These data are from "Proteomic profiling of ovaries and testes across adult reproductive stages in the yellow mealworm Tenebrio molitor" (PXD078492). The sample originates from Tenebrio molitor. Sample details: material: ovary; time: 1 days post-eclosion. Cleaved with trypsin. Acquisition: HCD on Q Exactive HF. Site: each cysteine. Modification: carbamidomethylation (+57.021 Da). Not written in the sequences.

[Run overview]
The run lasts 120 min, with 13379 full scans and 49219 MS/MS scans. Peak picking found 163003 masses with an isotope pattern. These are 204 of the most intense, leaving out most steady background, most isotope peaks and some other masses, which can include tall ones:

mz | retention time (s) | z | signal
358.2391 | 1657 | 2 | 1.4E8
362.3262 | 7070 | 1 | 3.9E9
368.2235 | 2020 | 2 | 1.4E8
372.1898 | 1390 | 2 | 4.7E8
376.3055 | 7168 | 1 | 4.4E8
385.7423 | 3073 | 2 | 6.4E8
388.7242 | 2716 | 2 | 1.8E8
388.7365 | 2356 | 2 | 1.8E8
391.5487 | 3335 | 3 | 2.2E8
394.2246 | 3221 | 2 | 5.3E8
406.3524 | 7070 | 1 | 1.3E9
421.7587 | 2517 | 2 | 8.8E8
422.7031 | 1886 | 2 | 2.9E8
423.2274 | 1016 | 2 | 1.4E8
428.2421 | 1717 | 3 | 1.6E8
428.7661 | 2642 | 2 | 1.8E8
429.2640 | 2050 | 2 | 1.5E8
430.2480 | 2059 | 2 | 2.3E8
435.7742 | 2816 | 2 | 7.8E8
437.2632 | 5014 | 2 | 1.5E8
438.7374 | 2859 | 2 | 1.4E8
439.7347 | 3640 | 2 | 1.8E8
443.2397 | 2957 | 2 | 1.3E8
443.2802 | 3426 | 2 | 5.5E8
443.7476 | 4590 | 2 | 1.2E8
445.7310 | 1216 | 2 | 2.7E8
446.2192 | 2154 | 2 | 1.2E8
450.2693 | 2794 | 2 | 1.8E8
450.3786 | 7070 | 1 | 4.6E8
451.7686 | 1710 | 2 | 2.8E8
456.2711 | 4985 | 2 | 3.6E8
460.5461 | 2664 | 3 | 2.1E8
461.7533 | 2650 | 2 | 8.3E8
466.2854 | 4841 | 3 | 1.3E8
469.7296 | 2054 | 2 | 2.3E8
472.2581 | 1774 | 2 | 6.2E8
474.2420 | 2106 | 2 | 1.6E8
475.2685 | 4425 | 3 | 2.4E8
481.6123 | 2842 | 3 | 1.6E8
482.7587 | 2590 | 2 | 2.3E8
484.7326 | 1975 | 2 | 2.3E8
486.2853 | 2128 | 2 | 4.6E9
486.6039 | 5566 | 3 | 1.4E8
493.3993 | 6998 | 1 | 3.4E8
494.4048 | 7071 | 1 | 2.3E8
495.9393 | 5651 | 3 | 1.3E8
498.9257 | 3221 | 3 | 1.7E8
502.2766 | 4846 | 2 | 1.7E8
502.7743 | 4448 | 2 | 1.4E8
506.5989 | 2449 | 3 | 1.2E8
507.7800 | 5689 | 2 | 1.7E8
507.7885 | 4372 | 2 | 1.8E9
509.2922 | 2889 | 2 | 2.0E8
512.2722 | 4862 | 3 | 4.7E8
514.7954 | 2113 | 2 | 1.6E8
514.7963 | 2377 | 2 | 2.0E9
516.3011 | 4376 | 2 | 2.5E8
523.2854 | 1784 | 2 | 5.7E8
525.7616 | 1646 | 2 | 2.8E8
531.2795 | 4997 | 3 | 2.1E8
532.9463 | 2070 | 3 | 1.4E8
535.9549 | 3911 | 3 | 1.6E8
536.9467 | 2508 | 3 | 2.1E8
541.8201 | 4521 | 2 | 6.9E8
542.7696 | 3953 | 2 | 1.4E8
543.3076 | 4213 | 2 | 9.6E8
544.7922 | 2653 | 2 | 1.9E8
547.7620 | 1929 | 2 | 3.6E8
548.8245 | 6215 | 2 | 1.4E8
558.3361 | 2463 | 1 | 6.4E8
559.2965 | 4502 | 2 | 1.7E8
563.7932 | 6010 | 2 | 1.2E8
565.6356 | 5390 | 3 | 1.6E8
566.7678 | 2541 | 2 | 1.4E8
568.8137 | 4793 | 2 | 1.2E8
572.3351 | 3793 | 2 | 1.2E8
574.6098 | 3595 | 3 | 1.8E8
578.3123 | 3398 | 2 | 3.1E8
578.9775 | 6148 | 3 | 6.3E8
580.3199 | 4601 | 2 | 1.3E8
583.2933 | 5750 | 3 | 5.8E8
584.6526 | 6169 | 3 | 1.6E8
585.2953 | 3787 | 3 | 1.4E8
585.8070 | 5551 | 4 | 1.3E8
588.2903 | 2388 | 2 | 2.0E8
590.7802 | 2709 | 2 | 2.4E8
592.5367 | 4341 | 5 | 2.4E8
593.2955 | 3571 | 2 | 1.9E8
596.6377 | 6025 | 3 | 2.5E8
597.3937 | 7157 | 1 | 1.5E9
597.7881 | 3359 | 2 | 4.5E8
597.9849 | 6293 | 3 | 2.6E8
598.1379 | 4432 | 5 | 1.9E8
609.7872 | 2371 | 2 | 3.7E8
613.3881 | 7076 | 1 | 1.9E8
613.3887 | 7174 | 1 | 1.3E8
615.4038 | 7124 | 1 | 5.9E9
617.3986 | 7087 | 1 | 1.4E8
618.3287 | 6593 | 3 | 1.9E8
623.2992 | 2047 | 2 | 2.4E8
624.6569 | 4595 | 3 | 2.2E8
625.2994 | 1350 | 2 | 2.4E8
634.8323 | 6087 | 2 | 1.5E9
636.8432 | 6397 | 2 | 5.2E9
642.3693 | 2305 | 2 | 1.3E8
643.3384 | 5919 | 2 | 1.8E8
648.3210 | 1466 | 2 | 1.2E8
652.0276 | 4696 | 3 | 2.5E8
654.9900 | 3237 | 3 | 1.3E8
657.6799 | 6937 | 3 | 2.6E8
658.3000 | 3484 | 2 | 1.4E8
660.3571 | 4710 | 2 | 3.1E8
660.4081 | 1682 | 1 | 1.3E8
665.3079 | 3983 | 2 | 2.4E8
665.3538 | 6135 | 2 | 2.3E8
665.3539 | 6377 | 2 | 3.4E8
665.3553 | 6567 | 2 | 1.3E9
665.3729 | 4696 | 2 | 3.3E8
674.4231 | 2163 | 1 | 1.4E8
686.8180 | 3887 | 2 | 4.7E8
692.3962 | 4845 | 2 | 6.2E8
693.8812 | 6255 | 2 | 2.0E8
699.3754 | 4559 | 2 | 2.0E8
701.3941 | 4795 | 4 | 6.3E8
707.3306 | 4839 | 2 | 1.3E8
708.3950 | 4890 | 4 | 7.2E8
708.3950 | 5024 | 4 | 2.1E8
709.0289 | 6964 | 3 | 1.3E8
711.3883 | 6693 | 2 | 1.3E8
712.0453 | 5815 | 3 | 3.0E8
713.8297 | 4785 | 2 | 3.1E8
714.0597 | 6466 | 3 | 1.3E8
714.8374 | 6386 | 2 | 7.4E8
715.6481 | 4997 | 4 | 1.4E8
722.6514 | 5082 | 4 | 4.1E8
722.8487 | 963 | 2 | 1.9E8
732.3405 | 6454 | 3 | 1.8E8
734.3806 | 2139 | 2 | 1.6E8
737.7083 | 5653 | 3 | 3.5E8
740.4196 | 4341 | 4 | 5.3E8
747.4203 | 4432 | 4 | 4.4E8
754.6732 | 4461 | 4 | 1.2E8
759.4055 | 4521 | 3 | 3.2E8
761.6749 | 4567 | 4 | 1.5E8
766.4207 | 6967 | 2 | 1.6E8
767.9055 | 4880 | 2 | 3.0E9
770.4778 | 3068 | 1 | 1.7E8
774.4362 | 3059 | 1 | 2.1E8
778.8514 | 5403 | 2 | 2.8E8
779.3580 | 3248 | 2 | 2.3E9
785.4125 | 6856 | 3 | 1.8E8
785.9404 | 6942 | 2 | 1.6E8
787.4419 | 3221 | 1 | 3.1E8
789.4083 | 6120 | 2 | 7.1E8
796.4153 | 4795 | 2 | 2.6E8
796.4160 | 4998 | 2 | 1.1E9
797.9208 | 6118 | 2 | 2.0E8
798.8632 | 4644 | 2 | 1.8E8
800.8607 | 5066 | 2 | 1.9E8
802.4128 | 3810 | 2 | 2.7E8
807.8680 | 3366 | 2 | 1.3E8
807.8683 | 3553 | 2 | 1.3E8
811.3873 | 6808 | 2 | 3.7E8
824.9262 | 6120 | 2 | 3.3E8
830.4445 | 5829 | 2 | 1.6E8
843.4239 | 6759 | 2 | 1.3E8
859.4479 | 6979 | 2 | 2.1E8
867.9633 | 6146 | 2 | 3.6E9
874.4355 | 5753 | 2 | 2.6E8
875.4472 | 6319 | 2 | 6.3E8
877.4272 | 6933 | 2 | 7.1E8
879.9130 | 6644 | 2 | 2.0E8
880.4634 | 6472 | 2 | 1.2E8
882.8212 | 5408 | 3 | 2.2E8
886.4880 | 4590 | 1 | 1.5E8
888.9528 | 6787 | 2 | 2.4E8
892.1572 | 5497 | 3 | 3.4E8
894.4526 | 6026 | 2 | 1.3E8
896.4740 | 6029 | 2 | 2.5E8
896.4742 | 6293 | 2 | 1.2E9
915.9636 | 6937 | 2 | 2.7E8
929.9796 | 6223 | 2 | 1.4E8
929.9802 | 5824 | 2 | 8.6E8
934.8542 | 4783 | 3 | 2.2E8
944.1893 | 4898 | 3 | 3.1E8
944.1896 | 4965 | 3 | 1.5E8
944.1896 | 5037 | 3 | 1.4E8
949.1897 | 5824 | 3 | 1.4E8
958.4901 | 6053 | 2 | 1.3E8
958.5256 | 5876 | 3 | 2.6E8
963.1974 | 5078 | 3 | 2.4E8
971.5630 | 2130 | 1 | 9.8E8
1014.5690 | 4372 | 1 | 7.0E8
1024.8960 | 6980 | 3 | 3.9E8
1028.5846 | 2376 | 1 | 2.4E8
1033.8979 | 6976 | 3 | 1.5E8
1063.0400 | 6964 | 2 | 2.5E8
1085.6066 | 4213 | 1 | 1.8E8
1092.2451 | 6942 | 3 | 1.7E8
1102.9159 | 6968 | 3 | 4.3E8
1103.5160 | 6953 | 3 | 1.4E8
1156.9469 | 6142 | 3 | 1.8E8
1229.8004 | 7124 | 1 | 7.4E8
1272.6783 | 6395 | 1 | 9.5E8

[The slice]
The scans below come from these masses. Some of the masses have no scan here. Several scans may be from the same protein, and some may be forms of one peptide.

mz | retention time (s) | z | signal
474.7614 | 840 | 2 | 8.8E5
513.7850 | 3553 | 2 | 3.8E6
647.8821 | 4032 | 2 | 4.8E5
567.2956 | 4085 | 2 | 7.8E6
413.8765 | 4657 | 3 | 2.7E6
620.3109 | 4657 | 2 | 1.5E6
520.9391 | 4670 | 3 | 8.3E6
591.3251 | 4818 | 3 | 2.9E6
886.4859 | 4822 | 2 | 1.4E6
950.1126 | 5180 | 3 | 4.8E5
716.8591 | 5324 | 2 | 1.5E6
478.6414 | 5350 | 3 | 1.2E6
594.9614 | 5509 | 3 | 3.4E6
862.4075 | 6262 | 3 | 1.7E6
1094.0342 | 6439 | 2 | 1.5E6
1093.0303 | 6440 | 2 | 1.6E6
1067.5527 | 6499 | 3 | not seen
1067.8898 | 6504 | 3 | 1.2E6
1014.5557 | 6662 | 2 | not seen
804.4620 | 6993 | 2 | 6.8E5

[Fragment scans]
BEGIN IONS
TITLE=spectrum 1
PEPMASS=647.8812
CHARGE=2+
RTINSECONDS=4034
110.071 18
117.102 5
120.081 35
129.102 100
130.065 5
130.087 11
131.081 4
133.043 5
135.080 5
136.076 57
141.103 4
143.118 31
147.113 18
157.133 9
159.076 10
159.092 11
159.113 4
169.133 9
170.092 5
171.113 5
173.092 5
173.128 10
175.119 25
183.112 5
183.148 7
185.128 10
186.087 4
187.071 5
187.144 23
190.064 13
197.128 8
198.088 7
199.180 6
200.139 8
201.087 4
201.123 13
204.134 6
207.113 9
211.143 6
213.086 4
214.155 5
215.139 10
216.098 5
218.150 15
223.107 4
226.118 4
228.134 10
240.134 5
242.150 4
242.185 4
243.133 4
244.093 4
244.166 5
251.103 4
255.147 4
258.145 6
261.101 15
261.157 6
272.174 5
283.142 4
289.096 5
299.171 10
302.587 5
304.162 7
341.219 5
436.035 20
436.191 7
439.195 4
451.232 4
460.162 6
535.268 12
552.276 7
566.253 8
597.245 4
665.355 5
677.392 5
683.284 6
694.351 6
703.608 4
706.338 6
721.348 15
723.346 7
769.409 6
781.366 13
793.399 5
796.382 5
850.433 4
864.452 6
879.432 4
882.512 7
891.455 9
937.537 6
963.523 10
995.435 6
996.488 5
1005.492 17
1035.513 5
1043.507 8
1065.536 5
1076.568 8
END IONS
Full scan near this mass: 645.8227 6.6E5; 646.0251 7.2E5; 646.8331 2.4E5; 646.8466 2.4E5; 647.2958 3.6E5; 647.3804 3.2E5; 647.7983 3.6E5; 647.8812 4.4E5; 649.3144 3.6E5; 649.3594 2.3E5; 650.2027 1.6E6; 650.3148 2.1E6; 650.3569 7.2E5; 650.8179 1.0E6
Possible identities: {"IANILHSDVIKA picked at isotope +1": 0.85}
Assigned peaks: 110.071 (immonium H), 157.133 (a2), 185.128 (b2), 200.139 (y2-H2O), 201.123 (y2-NH3), 218.150 (y2), 299.171 (b3), 864.452 (b8), 882.512 (y8), 963.523 (b9)

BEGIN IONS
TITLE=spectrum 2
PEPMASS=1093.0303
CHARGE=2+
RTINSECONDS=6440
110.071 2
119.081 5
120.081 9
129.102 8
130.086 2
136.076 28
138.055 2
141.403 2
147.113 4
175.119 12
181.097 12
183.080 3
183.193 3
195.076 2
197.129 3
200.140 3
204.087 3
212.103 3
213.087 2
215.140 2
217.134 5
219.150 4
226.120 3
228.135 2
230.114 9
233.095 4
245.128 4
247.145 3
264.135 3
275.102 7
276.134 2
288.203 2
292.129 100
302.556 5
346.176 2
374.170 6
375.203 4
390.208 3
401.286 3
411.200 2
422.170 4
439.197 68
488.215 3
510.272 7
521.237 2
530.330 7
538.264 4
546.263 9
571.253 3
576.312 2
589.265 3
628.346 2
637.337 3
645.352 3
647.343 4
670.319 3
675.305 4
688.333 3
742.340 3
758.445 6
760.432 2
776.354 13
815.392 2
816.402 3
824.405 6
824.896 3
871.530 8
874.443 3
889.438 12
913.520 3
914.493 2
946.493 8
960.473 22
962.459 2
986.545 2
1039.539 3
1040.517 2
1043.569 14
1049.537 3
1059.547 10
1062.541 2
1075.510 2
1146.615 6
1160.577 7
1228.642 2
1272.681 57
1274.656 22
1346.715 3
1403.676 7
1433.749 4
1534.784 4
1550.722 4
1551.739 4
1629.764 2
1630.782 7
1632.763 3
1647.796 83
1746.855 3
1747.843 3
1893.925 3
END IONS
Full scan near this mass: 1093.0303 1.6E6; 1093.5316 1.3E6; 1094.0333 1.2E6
Possible identities: {"YQFVPFENTVALTENQER": 0.99}
Assigned peaks: 120.081 (immonium F), 136.076 (immonium Y), 175.119 (y1), 197.129 (int. VP), 215.140 (int. LT), 217.134 (int. PF-CO), 219.150 (int. FV-CO), 245.128 (int. PF), 247.145 (int. FV), 264.135 (a2), 275.102 (b2-NH3), 276.134 (int. QF), 292.129 (b2), 374.170 (int. PFE), 375.203 (int. QFV), 411.200 (a3), 422.170 (b3-NH3), 439.197 (b3), 488.215 (int. PFEN), 510.272 (a4), 521.237 (b4-NH3), 538.264 (b4), 546.263 (y4), 589.265 (int. PFENT), 675.305 (y5), 688.333 (int. PFENTV), 776.354 (y6), 815.392 (y14-H2O++), 824.405 (y14++), 889.438 (y7), 960.473 (y8), 1059.547 (y9), 1160.577 (y10), 1403.676 (y12), 1630.782 (y14-NH3), 1647.796 (y14), 1746.855 (y15), 1893.925 (y16)

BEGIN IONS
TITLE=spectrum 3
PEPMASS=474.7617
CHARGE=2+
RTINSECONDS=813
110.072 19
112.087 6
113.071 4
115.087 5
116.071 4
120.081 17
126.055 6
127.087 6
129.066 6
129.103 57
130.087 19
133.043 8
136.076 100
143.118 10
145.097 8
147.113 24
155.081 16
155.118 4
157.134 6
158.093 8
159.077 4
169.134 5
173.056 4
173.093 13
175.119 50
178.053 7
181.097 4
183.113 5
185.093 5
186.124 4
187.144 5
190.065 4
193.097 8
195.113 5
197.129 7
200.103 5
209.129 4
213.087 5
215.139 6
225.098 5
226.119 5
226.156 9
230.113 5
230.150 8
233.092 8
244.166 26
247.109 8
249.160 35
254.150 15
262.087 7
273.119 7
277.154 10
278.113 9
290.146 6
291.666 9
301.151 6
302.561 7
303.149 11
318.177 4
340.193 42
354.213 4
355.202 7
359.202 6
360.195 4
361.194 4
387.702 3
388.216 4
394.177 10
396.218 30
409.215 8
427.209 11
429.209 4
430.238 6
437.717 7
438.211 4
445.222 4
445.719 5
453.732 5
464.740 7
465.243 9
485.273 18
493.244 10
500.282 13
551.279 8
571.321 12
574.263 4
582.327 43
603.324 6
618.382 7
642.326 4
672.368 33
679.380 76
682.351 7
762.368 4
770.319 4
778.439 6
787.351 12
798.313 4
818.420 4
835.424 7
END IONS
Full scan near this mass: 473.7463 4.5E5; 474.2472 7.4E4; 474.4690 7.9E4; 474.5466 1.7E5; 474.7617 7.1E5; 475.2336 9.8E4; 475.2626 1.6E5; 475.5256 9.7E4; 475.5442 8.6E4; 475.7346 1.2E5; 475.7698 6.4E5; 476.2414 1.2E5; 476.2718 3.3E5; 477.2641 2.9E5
Possible identities: {"IYTAGAQPK": 0.99}
Assigned peaks: 129.103 (y1-H2O), 130.087 (y1-NH3), 136.076 (immonium Y), 147.113 (y1), 200.103 (int. AGA), 226.156 (y2-H2O), 230.113 (int. TAG), 244.166 (y2), 249.160 (a2), 277.154 (b2), 301.151 (int. TAGA), 354.213 (y3-H2O), 355.202 (y3-NH3), 360.195 (b3-H2O), 409.215 (y8-H2O++), 500.282 (y5), 571.321 (y6), 672.368 (y7), 835.424 (y8)

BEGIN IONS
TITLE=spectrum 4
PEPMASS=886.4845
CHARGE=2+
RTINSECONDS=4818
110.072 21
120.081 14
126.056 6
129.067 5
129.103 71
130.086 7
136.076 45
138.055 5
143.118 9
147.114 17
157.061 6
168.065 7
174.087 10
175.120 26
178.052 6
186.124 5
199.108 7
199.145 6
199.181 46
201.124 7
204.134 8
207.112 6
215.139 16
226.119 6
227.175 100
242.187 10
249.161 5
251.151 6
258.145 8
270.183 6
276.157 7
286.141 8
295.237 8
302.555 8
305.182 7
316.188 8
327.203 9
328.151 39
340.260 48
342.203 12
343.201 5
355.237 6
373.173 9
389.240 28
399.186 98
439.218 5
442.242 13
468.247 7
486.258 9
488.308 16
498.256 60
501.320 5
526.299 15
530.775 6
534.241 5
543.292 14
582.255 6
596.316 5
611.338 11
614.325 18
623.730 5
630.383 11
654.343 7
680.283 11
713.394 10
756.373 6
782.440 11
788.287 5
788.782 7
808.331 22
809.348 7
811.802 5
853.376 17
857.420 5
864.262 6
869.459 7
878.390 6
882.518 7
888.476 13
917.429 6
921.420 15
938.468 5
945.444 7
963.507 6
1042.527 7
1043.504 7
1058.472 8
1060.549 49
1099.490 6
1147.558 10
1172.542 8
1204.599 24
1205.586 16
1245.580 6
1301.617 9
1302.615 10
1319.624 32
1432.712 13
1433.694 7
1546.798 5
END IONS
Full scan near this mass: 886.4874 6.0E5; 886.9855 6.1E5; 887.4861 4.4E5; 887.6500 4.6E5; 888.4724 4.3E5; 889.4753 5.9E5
Possible identities: {"LLLIDGSPSYVATHTGK": 0.99}
Assigned peaks: 110.072 (immonium H), 129.103 (y1-H2O), 130.086 (y1-NH3), 136.076 (immonium Y), 147.114 (y1), 186.124 (y2-H2O), 199.181 (a2), 204.134 (y2), 227.175 (b2), 286.141 (int. IDG), 305.182 (y3), 340.260 (b3), 342.203 (int. LID), 373.173 (int. IDGS), 442.242 (y4), 530.775 (y10++), 543.292 (y5), 596.316 (y6-H2O), 614.325 (y6), 713.394 (y7), 1042.527 (y10-H2O), 1060.549 (y10), 1204.599 (y12), 1301.617 (y13-H2O), 1302.615 (y13-H2O isotope), 1319.624 (y13), 1432.712 (y14)

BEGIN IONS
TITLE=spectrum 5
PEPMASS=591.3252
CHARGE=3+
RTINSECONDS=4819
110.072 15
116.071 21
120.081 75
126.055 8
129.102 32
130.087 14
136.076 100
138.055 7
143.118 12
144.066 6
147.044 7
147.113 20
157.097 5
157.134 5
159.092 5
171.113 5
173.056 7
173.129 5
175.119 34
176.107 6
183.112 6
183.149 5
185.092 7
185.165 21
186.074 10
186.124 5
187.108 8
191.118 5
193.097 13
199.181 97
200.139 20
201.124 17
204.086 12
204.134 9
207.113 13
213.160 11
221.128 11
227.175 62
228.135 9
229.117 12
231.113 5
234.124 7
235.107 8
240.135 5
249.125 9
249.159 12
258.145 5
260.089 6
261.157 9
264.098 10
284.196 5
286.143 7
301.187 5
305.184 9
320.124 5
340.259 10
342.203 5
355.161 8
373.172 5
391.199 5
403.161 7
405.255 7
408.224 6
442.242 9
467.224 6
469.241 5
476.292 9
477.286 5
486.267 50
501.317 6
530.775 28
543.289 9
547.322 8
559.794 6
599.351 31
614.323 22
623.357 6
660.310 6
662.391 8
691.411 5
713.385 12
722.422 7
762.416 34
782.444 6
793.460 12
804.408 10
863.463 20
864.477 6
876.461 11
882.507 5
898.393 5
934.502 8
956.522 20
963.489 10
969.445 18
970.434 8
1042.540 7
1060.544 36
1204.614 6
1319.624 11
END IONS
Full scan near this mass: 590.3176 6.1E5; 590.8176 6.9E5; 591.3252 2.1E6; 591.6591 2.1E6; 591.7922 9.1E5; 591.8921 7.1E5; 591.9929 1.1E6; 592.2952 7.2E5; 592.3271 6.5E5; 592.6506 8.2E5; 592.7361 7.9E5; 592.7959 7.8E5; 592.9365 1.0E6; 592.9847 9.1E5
Same neutral mass as scan 4, in a different charge state and at about the same time. Shared peaks include that scan's y2, y3, y4, y5, y6, y10, y10++ and y13.
Possible identities: {"LLLIDGSPSYVATHTGK": 0.99}
Assigned peaks: 110.072 (immonium H), 129.102 (y1-H2O), 130.087 (y1-NH3), 136.076 (immonium Y), 147.113 (y1), 186.124 (y2-H2O), 187.108 (y2-NH3), 199.181 (a2), 204.134 (y2), 227.175 (b2), 260.089 (int. DGS), 305.184 (y3), 340.259 (b3), 342.203 (int. LID), 373.172 (int. IDGS), 442.242 (y4), 530.775 (y10++), 543.289 (y5), 614.323 (y6), 660.310 (y13++), 876.461 (y8), 963.489 (y9), 1042.540 (y10-H2O), 1060.544 (y10), 1319.624 (y13)
Probable second peptide in the scan: GDFTYLPVDR (2+, m/z 591.79): 173.056 (b2), 175.119 (y1), 320.124 (b3), 486.267 (y4), 599.351 (y5), 762.416 (y6), 863.463 (y7)

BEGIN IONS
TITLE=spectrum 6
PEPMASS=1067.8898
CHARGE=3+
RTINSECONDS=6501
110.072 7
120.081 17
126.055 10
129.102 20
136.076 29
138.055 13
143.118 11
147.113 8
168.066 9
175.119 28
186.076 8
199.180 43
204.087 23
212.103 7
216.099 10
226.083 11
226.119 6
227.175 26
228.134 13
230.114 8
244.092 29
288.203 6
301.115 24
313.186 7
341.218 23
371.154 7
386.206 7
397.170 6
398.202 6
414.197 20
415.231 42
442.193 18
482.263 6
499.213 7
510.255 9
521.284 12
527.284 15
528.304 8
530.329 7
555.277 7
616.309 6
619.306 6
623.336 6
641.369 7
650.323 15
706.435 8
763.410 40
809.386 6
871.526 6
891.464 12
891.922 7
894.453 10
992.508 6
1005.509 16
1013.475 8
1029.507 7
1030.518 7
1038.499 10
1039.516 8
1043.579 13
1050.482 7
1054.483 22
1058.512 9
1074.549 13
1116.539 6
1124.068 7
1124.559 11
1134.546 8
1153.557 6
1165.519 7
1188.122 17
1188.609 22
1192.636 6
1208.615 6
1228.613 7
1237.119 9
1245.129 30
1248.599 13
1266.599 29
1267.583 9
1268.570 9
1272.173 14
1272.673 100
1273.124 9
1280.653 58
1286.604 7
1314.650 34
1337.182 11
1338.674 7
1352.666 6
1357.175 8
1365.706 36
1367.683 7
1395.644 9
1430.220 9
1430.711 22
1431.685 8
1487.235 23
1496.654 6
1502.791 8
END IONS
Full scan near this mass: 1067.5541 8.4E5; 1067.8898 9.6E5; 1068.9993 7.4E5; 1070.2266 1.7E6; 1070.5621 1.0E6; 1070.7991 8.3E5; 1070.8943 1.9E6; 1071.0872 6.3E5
Possible identities: {"LINEGIANGAVRPLPSTTFNENQIEQAFR picked at isotope +2": 0.99}
Assigned peaks: 120.081 (immonium F), 175.119 (y1), 199.180 (a2), 227.175 (b2), 228.134 (int. GAV), 301.115 (int. NEG), 341.218 (b3), 414.197 (int. INEG), 510.255 (b5-NH3), 521.284 (y4), 527.284 (b5), 623.336 (b6-NH3), 650.323 (y5), 763.410 (y6), 891.464 (y7), 1005.509 (y8), 1074.549 (y18++), 1116.539 (y9-H2O), 1124.068 (y19++), 1134.546 (y9), 1188.122 (y21++), 1245.129 (y22++), 1248.599 (y10), 1280.653 (y23++), 1337.182 (y24++), 1357.175 (y25-NH3++), 1365.706 (y25++), 1395.644 (y11), 1430.220 (y26++), 1430.711 (b27-H2O++), 1487.235 (y27++)

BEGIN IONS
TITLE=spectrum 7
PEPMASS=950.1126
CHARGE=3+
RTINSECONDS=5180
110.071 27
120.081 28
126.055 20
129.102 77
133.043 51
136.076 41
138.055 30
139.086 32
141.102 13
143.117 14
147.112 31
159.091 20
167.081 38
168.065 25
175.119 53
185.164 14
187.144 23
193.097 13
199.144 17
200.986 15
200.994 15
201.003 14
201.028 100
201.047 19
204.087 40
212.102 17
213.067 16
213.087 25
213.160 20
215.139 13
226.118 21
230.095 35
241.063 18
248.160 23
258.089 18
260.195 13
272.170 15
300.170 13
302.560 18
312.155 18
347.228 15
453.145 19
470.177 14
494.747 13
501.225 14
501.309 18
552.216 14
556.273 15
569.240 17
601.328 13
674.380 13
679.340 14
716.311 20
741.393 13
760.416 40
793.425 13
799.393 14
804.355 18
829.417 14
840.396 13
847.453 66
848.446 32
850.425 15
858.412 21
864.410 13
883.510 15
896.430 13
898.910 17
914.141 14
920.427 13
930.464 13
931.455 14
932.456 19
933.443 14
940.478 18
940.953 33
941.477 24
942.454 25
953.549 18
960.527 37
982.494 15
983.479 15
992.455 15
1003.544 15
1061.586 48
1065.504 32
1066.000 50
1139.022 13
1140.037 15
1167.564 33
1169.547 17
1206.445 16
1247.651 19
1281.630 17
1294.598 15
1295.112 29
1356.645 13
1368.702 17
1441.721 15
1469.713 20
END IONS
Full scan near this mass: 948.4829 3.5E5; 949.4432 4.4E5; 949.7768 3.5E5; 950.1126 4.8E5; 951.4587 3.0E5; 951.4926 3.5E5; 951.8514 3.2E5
Possible identities: {"CPPDVFPACHNSTDSVTISGPTSAVTK picked at isotope +3": 0.85}
Assigned peaks: 110.071 (immonium H), 120.081 (immonium F), 129.102 (y1-H2O), 133.043 (a1), 147.112 (y1), 230.095 (a2), 248.160 (y2), 258.089 (b2), 312.155 (int. PDV), 347.228 (y3), 470.177 (b4), 556.273 (int. PPDVF), 569.240 (b5), 716.311 (b6), 760.416 (y8), 847.453 (y9), 960.527 (y10), 1061.586 (y11), 1065.504 (y21++), 1066.000 (y21++ isotope), 1139.022 (y22++), 1294.598 (y25++)

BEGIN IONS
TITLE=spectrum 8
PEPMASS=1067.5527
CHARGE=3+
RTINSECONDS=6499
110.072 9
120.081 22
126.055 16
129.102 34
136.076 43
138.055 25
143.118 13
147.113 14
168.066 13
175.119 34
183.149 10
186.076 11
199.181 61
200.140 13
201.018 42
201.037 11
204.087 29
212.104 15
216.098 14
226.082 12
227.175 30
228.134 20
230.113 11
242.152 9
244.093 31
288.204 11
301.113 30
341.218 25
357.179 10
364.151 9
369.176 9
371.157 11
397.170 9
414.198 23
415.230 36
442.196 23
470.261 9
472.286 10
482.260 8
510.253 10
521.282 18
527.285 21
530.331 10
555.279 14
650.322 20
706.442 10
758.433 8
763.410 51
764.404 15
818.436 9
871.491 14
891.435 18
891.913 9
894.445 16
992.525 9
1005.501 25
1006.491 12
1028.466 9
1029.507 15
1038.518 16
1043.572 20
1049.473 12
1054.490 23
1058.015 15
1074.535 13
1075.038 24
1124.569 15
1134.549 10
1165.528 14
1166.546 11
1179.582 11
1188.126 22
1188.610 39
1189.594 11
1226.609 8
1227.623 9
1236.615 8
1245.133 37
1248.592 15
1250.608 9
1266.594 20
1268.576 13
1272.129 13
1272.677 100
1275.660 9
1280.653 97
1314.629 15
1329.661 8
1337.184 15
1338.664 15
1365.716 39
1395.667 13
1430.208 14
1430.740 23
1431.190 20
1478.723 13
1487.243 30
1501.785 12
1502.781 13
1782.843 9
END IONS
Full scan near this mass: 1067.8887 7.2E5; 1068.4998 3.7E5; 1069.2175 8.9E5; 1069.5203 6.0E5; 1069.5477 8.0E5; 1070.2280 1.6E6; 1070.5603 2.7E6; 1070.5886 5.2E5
Possible identities: {"LINEGIANGAVRPLPSTTFNENQIEQAFR picked at isotope +1": 0.99}
Assigned peaks: 120.081 (immonium F), 175.119 (y1), 199.181 (a2), 227.175 (b2), 228.134 (int. GAV), 242.152 (int. GIA), 301.113 (int. NEG), 341.218 (b3), 357.179 (int. INE), 414.198 (int. INEG), 470.261 (b4), 510.253 (b5-NH3), 521.282 (y4), 527.285 (b5), 650.322 (y5), 758.433 (b15++), 763.410 (y6), 891.435 (y15++), 1005.501 (y8), 1074.535 (y18++), 1075.038 (y18++ isotope), 1134.549 (y9), 1179.582 (y21-NH3++), 1188.126 (y21++), 1236.615 (y22-NH3++), 1245.133 (y22++), 1248.592 (y10), 1272.129 (y23-NH3++), 1275.660 (b24++), 1280.653 (y23++), 1337.184 (y24++), 1365.716 (y25++), 1395.667 (y11), 1430.208 (y26++), 1430.740 (b27-H2O++), 1478.723 (y12-H2O), 1487.243 (y27++)

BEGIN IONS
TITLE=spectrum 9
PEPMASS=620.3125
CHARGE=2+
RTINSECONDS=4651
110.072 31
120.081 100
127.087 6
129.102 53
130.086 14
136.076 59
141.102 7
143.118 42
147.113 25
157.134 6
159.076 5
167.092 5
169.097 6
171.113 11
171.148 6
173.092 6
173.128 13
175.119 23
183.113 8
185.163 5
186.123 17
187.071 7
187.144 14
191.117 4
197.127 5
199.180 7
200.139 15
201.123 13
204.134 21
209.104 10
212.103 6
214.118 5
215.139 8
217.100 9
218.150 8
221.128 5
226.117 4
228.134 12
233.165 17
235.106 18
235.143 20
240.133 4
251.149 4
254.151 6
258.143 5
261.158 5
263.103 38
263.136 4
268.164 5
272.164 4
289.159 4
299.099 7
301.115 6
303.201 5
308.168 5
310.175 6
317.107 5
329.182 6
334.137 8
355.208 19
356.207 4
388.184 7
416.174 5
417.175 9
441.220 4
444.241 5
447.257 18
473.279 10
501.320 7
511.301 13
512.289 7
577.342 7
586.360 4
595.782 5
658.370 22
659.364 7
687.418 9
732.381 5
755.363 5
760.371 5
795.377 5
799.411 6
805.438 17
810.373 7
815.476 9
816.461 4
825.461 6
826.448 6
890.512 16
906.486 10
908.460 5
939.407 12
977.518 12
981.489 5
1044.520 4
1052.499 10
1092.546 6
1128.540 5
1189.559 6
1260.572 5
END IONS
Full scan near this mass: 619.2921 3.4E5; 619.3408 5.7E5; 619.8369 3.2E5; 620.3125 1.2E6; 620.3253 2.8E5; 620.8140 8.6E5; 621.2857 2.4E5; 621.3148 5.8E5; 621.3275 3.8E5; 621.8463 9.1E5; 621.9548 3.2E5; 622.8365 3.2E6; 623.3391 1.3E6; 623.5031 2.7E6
Possible identities: {"FDATFFGVHAK": 0.99}
Assigned peaks: 110.072 (immonium H), 120.081 (immonium F), 129.102 (y1-H2O), 130.086 (y1-NH3), 147.113 (y1), 200.139 (y2-H2O), 201.123 (y2-NH3), 218.150 (y2), 235.106 (a2), 263.103 (b2), 334.137 (b3), 355.208 (y3), 417.175 (b4-H2O), 511.301 (y5), 658.370 (y6), 805.438 (y7), 906.486 (y8), 977.518 (y9), 1092.546 (y10)

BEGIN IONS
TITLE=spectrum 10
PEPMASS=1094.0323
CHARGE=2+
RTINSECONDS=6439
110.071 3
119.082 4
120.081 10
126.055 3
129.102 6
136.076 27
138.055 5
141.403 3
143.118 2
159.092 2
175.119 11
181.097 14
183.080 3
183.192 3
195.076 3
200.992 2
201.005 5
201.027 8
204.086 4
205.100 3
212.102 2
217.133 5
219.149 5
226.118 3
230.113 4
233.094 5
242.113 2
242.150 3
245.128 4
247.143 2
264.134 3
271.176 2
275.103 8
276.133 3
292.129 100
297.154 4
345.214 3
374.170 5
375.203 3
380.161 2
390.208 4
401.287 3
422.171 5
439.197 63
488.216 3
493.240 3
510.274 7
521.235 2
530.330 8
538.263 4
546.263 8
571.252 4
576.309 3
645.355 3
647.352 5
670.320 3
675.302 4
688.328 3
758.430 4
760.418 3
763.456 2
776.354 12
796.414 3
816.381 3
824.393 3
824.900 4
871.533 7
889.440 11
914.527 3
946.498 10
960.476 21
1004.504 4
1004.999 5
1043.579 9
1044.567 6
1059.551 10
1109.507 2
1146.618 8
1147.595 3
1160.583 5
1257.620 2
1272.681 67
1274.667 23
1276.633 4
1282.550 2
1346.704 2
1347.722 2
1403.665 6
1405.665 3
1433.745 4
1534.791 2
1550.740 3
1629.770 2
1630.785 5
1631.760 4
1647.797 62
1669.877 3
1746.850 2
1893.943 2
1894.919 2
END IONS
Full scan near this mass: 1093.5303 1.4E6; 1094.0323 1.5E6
Possible identities: {"YQFVPFENTVALTENQER picked at isotope +2": 0.99}
Assigned peaks: 120.081 (immonium F), 136.076 (immonium Y), 175.119 (y1), 217.133 (int. PF-CO), 219.149 (int. FV-CO), 245.128 (int. PF), 247.143 (int. FV), 264.134 (a2), 275.103 (b2-NH3), 276.133 (int. QF), 292.129 (b2), 374.170 (int. PFE), 375.203 (int. QFV), 422.171 (b3-NH3), 439.197 (b3), 488.216 (int. PFEN), 510.274 (a4), 521.235 (b4-NH3), 538.263 (b4), 546.263 (y4), 675.302 (y5), 688.328 (int. PFENTV), 776.354 (y6), 824.393 (y14++), 824.900 (y14++ isotope), 889.440 (y7), 960.476 (y8), 1059.551 (y9), 1109.507 (b9-NH3), 1160.583 (y10), 1257.620 (y11-NH3), 1403.665 (y12), 1550.740 (y13), 1629.770 (y14-H2O), 1630.785 (y14-NH3), 1647.797 (y14), 1746.850 (y15), 1893.943 (y16)

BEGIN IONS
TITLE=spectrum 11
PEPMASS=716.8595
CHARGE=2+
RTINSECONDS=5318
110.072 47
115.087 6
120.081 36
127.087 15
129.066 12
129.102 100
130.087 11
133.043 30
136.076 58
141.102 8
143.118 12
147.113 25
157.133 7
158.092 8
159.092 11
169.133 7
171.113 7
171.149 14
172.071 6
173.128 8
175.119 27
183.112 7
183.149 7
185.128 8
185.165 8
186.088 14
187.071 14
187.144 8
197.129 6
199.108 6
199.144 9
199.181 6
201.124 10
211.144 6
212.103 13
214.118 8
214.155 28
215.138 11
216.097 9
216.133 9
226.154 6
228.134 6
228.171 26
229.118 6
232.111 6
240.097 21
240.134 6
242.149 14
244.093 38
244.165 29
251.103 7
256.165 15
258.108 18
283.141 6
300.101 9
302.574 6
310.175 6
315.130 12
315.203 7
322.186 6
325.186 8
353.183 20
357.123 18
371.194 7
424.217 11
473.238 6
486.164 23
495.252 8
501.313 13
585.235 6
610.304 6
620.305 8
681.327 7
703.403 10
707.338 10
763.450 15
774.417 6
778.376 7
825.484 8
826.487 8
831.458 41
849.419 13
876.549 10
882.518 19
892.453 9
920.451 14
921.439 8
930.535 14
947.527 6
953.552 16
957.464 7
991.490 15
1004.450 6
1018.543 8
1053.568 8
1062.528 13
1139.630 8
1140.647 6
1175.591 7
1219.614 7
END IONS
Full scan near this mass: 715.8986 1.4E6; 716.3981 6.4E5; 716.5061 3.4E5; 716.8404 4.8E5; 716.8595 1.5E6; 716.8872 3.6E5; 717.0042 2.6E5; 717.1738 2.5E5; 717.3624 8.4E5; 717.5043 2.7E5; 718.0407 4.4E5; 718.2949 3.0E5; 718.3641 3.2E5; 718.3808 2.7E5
Possible identities: {"EQLAAAAASFYYK": 0.99}
Assigned peaks: 120.081 (immonium F), 129.102 (y1-H2O), 130.087 (y1-NH3), 136.076 (immonium Y), 147.113 (y1), 214.118 (int. AAA), 240.097 (b2-H2O), 256.165 (int. LAA), 258.108 (b2), 310.175 (y2), 353.183 (b3-H2O), 371.194 (b3), 424.217 (b4-H2O), 473.238 (y3), 495.252 (b5-H2O), 620.305 (y4), 707.338 (y5), 778.376 (y6), 849.419 (y7), 920.451 (y8), 991.490 (y9), 1062.528 (y10)

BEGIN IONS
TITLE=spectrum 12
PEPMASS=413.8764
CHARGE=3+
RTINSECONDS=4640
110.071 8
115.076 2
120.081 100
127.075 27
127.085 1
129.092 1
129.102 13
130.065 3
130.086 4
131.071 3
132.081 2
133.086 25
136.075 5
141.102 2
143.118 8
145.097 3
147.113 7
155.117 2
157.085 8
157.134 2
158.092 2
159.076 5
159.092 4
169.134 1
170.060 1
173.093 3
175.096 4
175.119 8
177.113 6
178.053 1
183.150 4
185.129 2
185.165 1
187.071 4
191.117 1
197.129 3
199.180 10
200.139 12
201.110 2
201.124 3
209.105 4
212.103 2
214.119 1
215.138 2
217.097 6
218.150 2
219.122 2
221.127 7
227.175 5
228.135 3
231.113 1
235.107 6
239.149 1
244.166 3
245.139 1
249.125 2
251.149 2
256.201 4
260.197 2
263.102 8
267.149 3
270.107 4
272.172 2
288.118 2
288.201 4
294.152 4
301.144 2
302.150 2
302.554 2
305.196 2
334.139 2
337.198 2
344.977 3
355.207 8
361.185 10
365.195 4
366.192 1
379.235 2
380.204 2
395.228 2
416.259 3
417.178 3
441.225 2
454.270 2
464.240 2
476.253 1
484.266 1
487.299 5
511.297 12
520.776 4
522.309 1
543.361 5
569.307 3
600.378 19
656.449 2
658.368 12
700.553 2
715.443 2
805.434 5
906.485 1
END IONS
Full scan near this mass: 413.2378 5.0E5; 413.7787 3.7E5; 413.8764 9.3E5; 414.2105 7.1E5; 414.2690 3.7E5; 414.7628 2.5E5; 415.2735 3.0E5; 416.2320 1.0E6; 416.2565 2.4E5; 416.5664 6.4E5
Same neutral mass as scan 9, at another charge and at about the same time. Shared peaks include scan 9's b3, y1, y2, y3, y5, y6, y7 and y8.
Possible identities: {"FDATFFGVHAK": 0.99}
Assigned peaks: 110.071 (immonium H), 120.081 (immonium F), 129.102 (y1-H2O), 130.086 (y1-NH3), 147.113 (y1), 200.139 (y2-H2O), 201.124 (y2-NH3), 218.150 (y2), 235.107 (a2), 263.102 (b2), 270.107 (int. DAT-H2O), 288.118 (int. DAT), 334.139 (b3), 337.198 (y3-H2O), 355.207 (y3), 365.195 (int. GVHA), 417.178 (b4-H2O), 441.225 (int. FGVH), 454.270 (y4), 511.297 (y5), 658.368 (y6), 805.434 (y7), 906.485 (y8)

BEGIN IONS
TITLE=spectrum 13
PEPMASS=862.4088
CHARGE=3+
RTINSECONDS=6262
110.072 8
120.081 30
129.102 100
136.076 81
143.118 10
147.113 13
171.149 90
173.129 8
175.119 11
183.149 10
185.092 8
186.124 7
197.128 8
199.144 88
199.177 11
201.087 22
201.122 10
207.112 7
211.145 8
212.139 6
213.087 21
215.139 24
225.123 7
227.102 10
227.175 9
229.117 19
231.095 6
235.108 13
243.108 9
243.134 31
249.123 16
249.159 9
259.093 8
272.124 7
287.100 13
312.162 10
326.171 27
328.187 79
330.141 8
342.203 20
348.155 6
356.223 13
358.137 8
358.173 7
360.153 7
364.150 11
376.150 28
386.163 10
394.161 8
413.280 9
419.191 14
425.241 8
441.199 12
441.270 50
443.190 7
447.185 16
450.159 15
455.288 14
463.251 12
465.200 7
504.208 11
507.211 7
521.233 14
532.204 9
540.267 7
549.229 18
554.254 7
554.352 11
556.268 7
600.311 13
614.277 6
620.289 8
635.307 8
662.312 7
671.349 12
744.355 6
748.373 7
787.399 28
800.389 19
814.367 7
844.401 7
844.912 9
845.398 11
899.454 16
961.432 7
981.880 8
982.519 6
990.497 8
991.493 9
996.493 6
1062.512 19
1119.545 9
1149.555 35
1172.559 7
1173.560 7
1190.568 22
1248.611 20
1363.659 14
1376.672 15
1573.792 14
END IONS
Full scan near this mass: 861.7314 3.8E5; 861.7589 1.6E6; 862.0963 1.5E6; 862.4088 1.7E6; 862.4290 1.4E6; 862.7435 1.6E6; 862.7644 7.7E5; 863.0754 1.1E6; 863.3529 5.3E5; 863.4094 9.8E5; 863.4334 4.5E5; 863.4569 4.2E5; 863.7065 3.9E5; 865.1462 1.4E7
Possible identities: {"ETYAEFGVDPLDVSYVEAHGTGTK": 0.99}
Assigned peaks: 110.072 (immonium H), 120.081 (immonium F), 129.102 (y1-H2O), 136.076 (immonium Y), 147.113 (y1), 213.087 (b2-H2O), 231.095 (b2), 272.124 (int. GVD), 326.171 (int. DPL), 328.187 (int. LDV), 348.155 (int. AEF), 364.150 (int. YAE), 376.150 (b3-H2O), 394.161 (b3), 419.191 (int. FGVD), 425.241 (int. VDPL), 441.199 (int. DPLD), 447.185 (b4-H2O), 463.251 (y5), 465.200 (b4), 600.311 (y6), 671.349 (y7), 787.399 (y15++), 800.389 (y8), 844.912 (y16++), 899.454 (y9), 996.493 (y19++), 1062.512 (y10), 1149.555 (y11), 1248.611 (y12), 1363.659 (y13), 1573.792 (y15)

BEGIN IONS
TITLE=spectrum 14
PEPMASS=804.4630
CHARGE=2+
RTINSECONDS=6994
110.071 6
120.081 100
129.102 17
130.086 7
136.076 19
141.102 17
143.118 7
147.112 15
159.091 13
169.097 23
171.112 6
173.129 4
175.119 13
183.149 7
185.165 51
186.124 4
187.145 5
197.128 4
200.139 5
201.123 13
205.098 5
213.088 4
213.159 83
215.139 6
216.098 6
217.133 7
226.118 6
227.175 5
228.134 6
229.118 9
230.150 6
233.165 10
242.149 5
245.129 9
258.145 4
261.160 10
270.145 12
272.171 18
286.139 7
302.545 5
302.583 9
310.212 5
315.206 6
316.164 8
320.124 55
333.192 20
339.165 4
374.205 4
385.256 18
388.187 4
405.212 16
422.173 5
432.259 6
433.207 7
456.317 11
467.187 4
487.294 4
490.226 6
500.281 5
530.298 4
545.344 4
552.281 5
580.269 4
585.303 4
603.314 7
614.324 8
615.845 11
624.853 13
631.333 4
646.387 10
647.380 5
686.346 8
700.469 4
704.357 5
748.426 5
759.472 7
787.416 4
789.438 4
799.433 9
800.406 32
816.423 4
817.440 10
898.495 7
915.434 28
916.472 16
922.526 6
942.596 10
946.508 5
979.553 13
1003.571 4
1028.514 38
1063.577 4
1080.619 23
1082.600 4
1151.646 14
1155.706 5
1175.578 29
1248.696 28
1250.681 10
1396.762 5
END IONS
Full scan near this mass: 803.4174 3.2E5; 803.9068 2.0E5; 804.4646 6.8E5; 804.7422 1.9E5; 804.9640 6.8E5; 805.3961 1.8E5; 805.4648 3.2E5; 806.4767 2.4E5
Possible identities: {"VLFPATGYLTLVWK": 0.99}
Assigned peaks: 120.081 (immonium F), 129.102 (y1-H2O), 130.086 (y1-NH3), 136.076 (immonium Y), 147.112 (y1), 159.091 (immonium W), 185.165 (a2), 213.159 (b2), 270.145 (int. PAT), 316.164 (y2-NH3), 333.192 (y2), 432.259 (y3), 490.226 (int. PATGY), 545.344 (y4), 603.314 (int. PATGYL), 615.845 (y11-H2O++), 624.853 (y11++), 646.387 (y5), 759.472 (y6), 922.526 (y7), 979.553 (y8), 1063.577 (b10), 1080.619 (y9), 1151.646 (y10), 1248.696 (y11)

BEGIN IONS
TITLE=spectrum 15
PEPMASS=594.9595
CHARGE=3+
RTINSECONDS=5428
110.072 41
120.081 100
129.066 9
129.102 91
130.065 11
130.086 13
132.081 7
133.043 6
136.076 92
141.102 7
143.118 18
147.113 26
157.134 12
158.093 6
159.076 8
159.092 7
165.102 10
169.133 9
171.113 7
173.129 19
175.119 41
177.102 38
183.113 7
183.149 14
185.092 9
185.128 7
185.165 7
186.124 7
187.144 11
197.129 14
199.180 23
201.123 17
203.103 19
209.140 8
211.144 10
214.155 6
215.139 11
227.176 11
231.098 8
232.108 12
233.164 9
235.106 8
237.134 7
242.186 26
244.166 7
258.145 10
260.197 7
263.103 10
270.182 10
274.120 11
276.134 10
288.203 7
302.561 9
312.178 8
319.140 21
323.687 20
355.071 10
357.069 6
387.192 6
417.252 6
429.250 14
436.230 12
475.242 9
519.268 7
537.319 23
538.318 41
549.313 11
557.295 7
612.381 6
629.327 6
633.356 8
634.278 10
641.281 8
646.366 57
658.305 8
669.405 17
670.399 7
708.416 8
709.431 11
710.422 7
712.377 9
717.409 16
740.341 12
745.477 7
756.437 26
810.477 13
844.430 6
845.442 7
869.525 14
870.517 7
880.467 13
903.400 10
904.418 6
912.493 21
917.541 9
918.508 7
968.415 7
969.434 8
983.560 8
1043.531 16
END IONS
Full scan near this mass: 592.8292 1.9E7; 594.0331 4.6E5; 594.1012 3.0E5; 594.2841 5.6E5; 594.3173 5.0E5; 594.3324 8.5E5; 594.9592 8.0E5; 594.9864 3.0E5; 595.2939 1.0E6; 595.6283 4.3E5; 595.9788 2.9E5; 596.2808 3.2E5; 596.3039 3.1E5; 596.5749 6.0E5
Possible identities: {"TELCHVYYAPLNFR": 0.99}
Assigned peaks: 110.072 (immonium H), 120.081 (immonium F), 133.043 (immonium C(cam)), 136.076 (immonium Y), 158.093 (y1-NH3), 175.119 (y1), 203.103 (a2), 231.098 (b2), 323.687 (y5++), 436.230 (y3), 549.313 (y4), 646.366 (y5), 717.409 (y6), 740.341 (b6), 880.467 (y7), 903.400 (b7), 1043.531 (y8)

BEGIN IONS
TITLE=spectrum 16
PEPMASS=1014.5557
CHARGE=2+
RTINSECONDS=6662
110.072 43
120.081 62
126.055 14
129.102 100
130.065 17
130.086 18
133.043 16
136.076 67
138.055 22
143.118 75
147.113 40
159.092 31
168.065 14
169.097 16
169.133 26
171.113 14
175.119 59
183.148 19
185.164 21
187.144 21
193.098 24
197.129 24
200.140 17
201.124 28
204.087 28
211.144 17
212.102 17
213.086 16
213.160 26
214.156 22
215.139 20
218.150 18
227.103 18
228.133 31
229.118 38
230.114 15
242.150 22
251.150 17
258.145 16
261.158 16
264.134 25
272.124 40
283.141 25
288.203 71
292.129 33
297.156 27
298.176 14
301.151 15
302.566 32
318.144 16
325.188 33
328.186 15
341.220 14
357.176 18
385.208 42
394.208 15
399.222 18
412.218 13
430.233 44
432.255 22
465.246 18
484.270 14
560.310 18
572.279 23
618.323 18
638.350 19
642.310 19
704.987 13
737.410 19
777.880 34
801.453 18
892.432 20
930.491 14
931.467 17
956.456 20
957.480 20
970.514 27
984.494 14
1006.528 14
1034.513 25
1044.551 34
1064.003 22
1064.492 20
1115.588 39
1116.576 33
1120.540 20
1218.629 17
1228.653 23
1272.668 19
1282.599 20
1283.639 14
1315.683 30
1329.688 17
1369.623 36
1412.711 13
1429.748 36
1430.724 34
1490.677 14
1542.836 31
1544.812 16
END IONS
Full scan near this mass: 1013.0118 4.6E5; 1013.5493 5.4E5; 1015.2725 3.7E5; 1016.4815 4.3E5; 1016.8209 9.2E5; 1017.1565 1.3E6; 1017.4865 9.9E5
Possible identities: {"GVDLVLNSLANEQLQASVR picked at isotope +2": 0.99}
Assigned peaks: 129.102 (a2), 175.119 (y1), 258.145 (int. ASV), 272.124 (b3), 328.186 (int. VDL), 385.208 (b4), 432.255 (y4), 484.270 (b5), 560.310 (y5), 801.453 (y7), 930.491 (y8), 1044.551 (y9), 1115.588 (y10), 1228.653 (y11), 1315.683 (y12), 1412.711 (y13-NH3), 1429.748 (y13), 1542.836 (y14)

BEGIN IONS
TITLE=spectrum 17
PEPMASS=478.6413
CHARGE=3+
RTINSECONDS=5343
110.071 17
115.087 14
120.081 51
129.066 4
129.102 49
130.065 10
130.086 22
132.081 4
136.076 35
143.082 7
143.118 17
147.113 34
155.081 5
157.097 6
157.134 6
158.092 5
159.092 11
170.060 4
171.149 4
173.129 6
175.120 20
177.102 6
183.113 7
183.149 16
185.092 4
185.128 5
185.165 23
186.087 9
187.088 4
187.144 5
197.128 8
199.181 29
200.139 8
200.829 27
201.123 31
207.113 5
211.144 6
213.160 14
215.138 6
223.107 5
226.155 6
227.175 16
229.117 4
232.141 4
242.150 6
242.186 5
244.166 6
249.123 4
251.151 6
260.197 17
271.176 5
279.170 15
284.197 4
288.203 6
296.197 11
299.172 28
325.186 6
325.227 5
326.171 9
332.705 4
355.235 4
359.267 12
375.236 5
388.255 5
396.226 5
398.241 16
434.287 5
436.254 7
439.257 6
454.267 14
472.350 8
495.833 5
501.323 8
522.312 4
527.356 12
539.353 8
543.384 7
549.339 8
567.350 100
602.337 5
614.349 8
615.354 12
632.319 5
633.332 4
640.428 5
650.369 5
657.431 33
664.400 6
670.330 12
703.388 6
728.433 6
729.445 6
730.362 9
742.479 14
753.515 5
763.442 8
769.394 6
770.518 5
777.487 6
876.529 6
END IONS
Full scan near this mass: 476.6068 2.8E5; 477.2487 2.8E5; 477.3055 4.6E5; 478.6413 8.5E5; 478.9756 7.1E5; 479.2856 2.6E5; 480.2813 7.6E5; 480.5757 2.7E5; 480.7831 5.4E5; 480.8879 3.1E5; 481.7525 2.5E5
Possible identities: {"KPVEIPINAIVIK": 0.99}
Assigned peaks: 129.102 (y1-H2O), 130.086 (y1-NH3), 147.113 (y1), 226.155 (b2), 242.186 (y2-H2O), 260.197 (y2), 284.197 (int. AIV), 299.172 (int. INA), 325.186 (int. PIN), 325.227 (b3), 326.171 (int. PVE), 332.705 (b6++), 359.267 (y3), 396.226 (int. PINA), 398.241 (int. NAIV), 434.287 (y8++), 436.254 (b4-H2O), 439.257 (int. PVEI), 454.267 (b4), 472.350 (y4), 539.353 (a5), 543.384 (y5), 549.339 (b5-H2O), 567.350 (b5), 657.431 (y6), 664.400 (b6), 770.518 (y7), 777.487 (b7)

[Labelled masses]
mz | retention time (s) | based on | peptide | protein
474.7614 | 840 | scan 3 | IYTAGAQPK | Fatty acid synthase (A0A8J6HG64)
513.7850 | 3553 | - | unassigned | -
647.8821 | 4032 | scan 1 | IANILHSDVIKA picked at isotope +1 | Fatty acid synthase (A0A8J6HG64)
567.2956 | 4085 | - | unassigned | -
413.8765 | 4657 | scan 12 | FDATFFGVHAK | Fatty acid synthase (A0A8J6HG64)
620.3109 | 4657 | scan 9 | FDATFFGVHAK | Fatty acid synthase (A0A8J6HG64)
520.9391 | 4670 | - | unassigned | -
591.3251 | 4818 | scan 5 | LLLIDGSPSYVATHTGK | Fatty acid synthase (A0A8J6HG64)
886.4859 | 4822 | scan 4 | LLLIDGSPSYVATHTGK | Fatty acid synthase (A0A8J6HG64)
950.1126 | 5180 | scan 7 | CPPDVFPACHNSTDSVTISGPTSAVTK picked at isotope +3 | Fatty acid synthase (A0A8J6HG64)
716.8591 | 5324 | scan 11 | EQLAAAAASFYYK | Fatty acid synthase (A0A8J6HG64)
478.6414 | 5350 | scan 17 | KPVEIPINAIVIK | Fatty acid synthase (A0A8J6HG64)
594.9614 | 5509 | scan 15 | TELCHVYYAPLNFR | Fatty acid synthase (A0A8J6HG64)
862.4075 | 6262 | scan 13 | ETYAEFGVDPLDVSYVEAHGTGTK | Fatty acid synthase (A0A8J6HG64)
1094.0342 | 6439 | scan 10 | YQFVPFENTVALTENQER picked at isotope +2 | Fatty acid synthase (A0A8J6HG64)
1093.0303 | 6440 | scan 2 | YQFVPFENTVALTENQER | Fatty acid synthase (A0A8J6HG64)
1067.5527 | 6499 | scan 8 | LINEGIANGAVRPLPSTTFNENQIEQAFR picked at isotope +1 | Fatty acid synthase (A0A8J6HG64)
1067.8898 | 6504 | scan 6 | LINEGIANGAVRPLPSTTFNENQIEQAFR picked at isotope +2 | Fatty acid synthase (A0A8J6HG64)
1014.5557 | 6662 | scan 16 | GVDLVLNSLANEQLQASVR picked at isotope +2 | Fatty acid synthase (A0A8J6HG64)
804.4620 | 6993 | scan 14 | VLFPATGYLTLVWK | Fatty acid synthase (A0A8J6HG64)

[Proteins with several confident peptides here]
- Scans 1, 2, 3, 4, 5, 6, 7, 8, 9, 10, 11, 12, 13, 14, 15, 16 and 17: 13 peptides of Fatty acid synthase (GEV33_008741, A0A8J6HG64). These scans cover residues 290-300, 505-528, 862-888, 1031-1039, 1108-1121, 1340-1357, 1514-1526, 1668-1681, 1847-1865, 1920-1948, 2429-2445, 2509-2521 and 2585-2596 of its 2596 residues.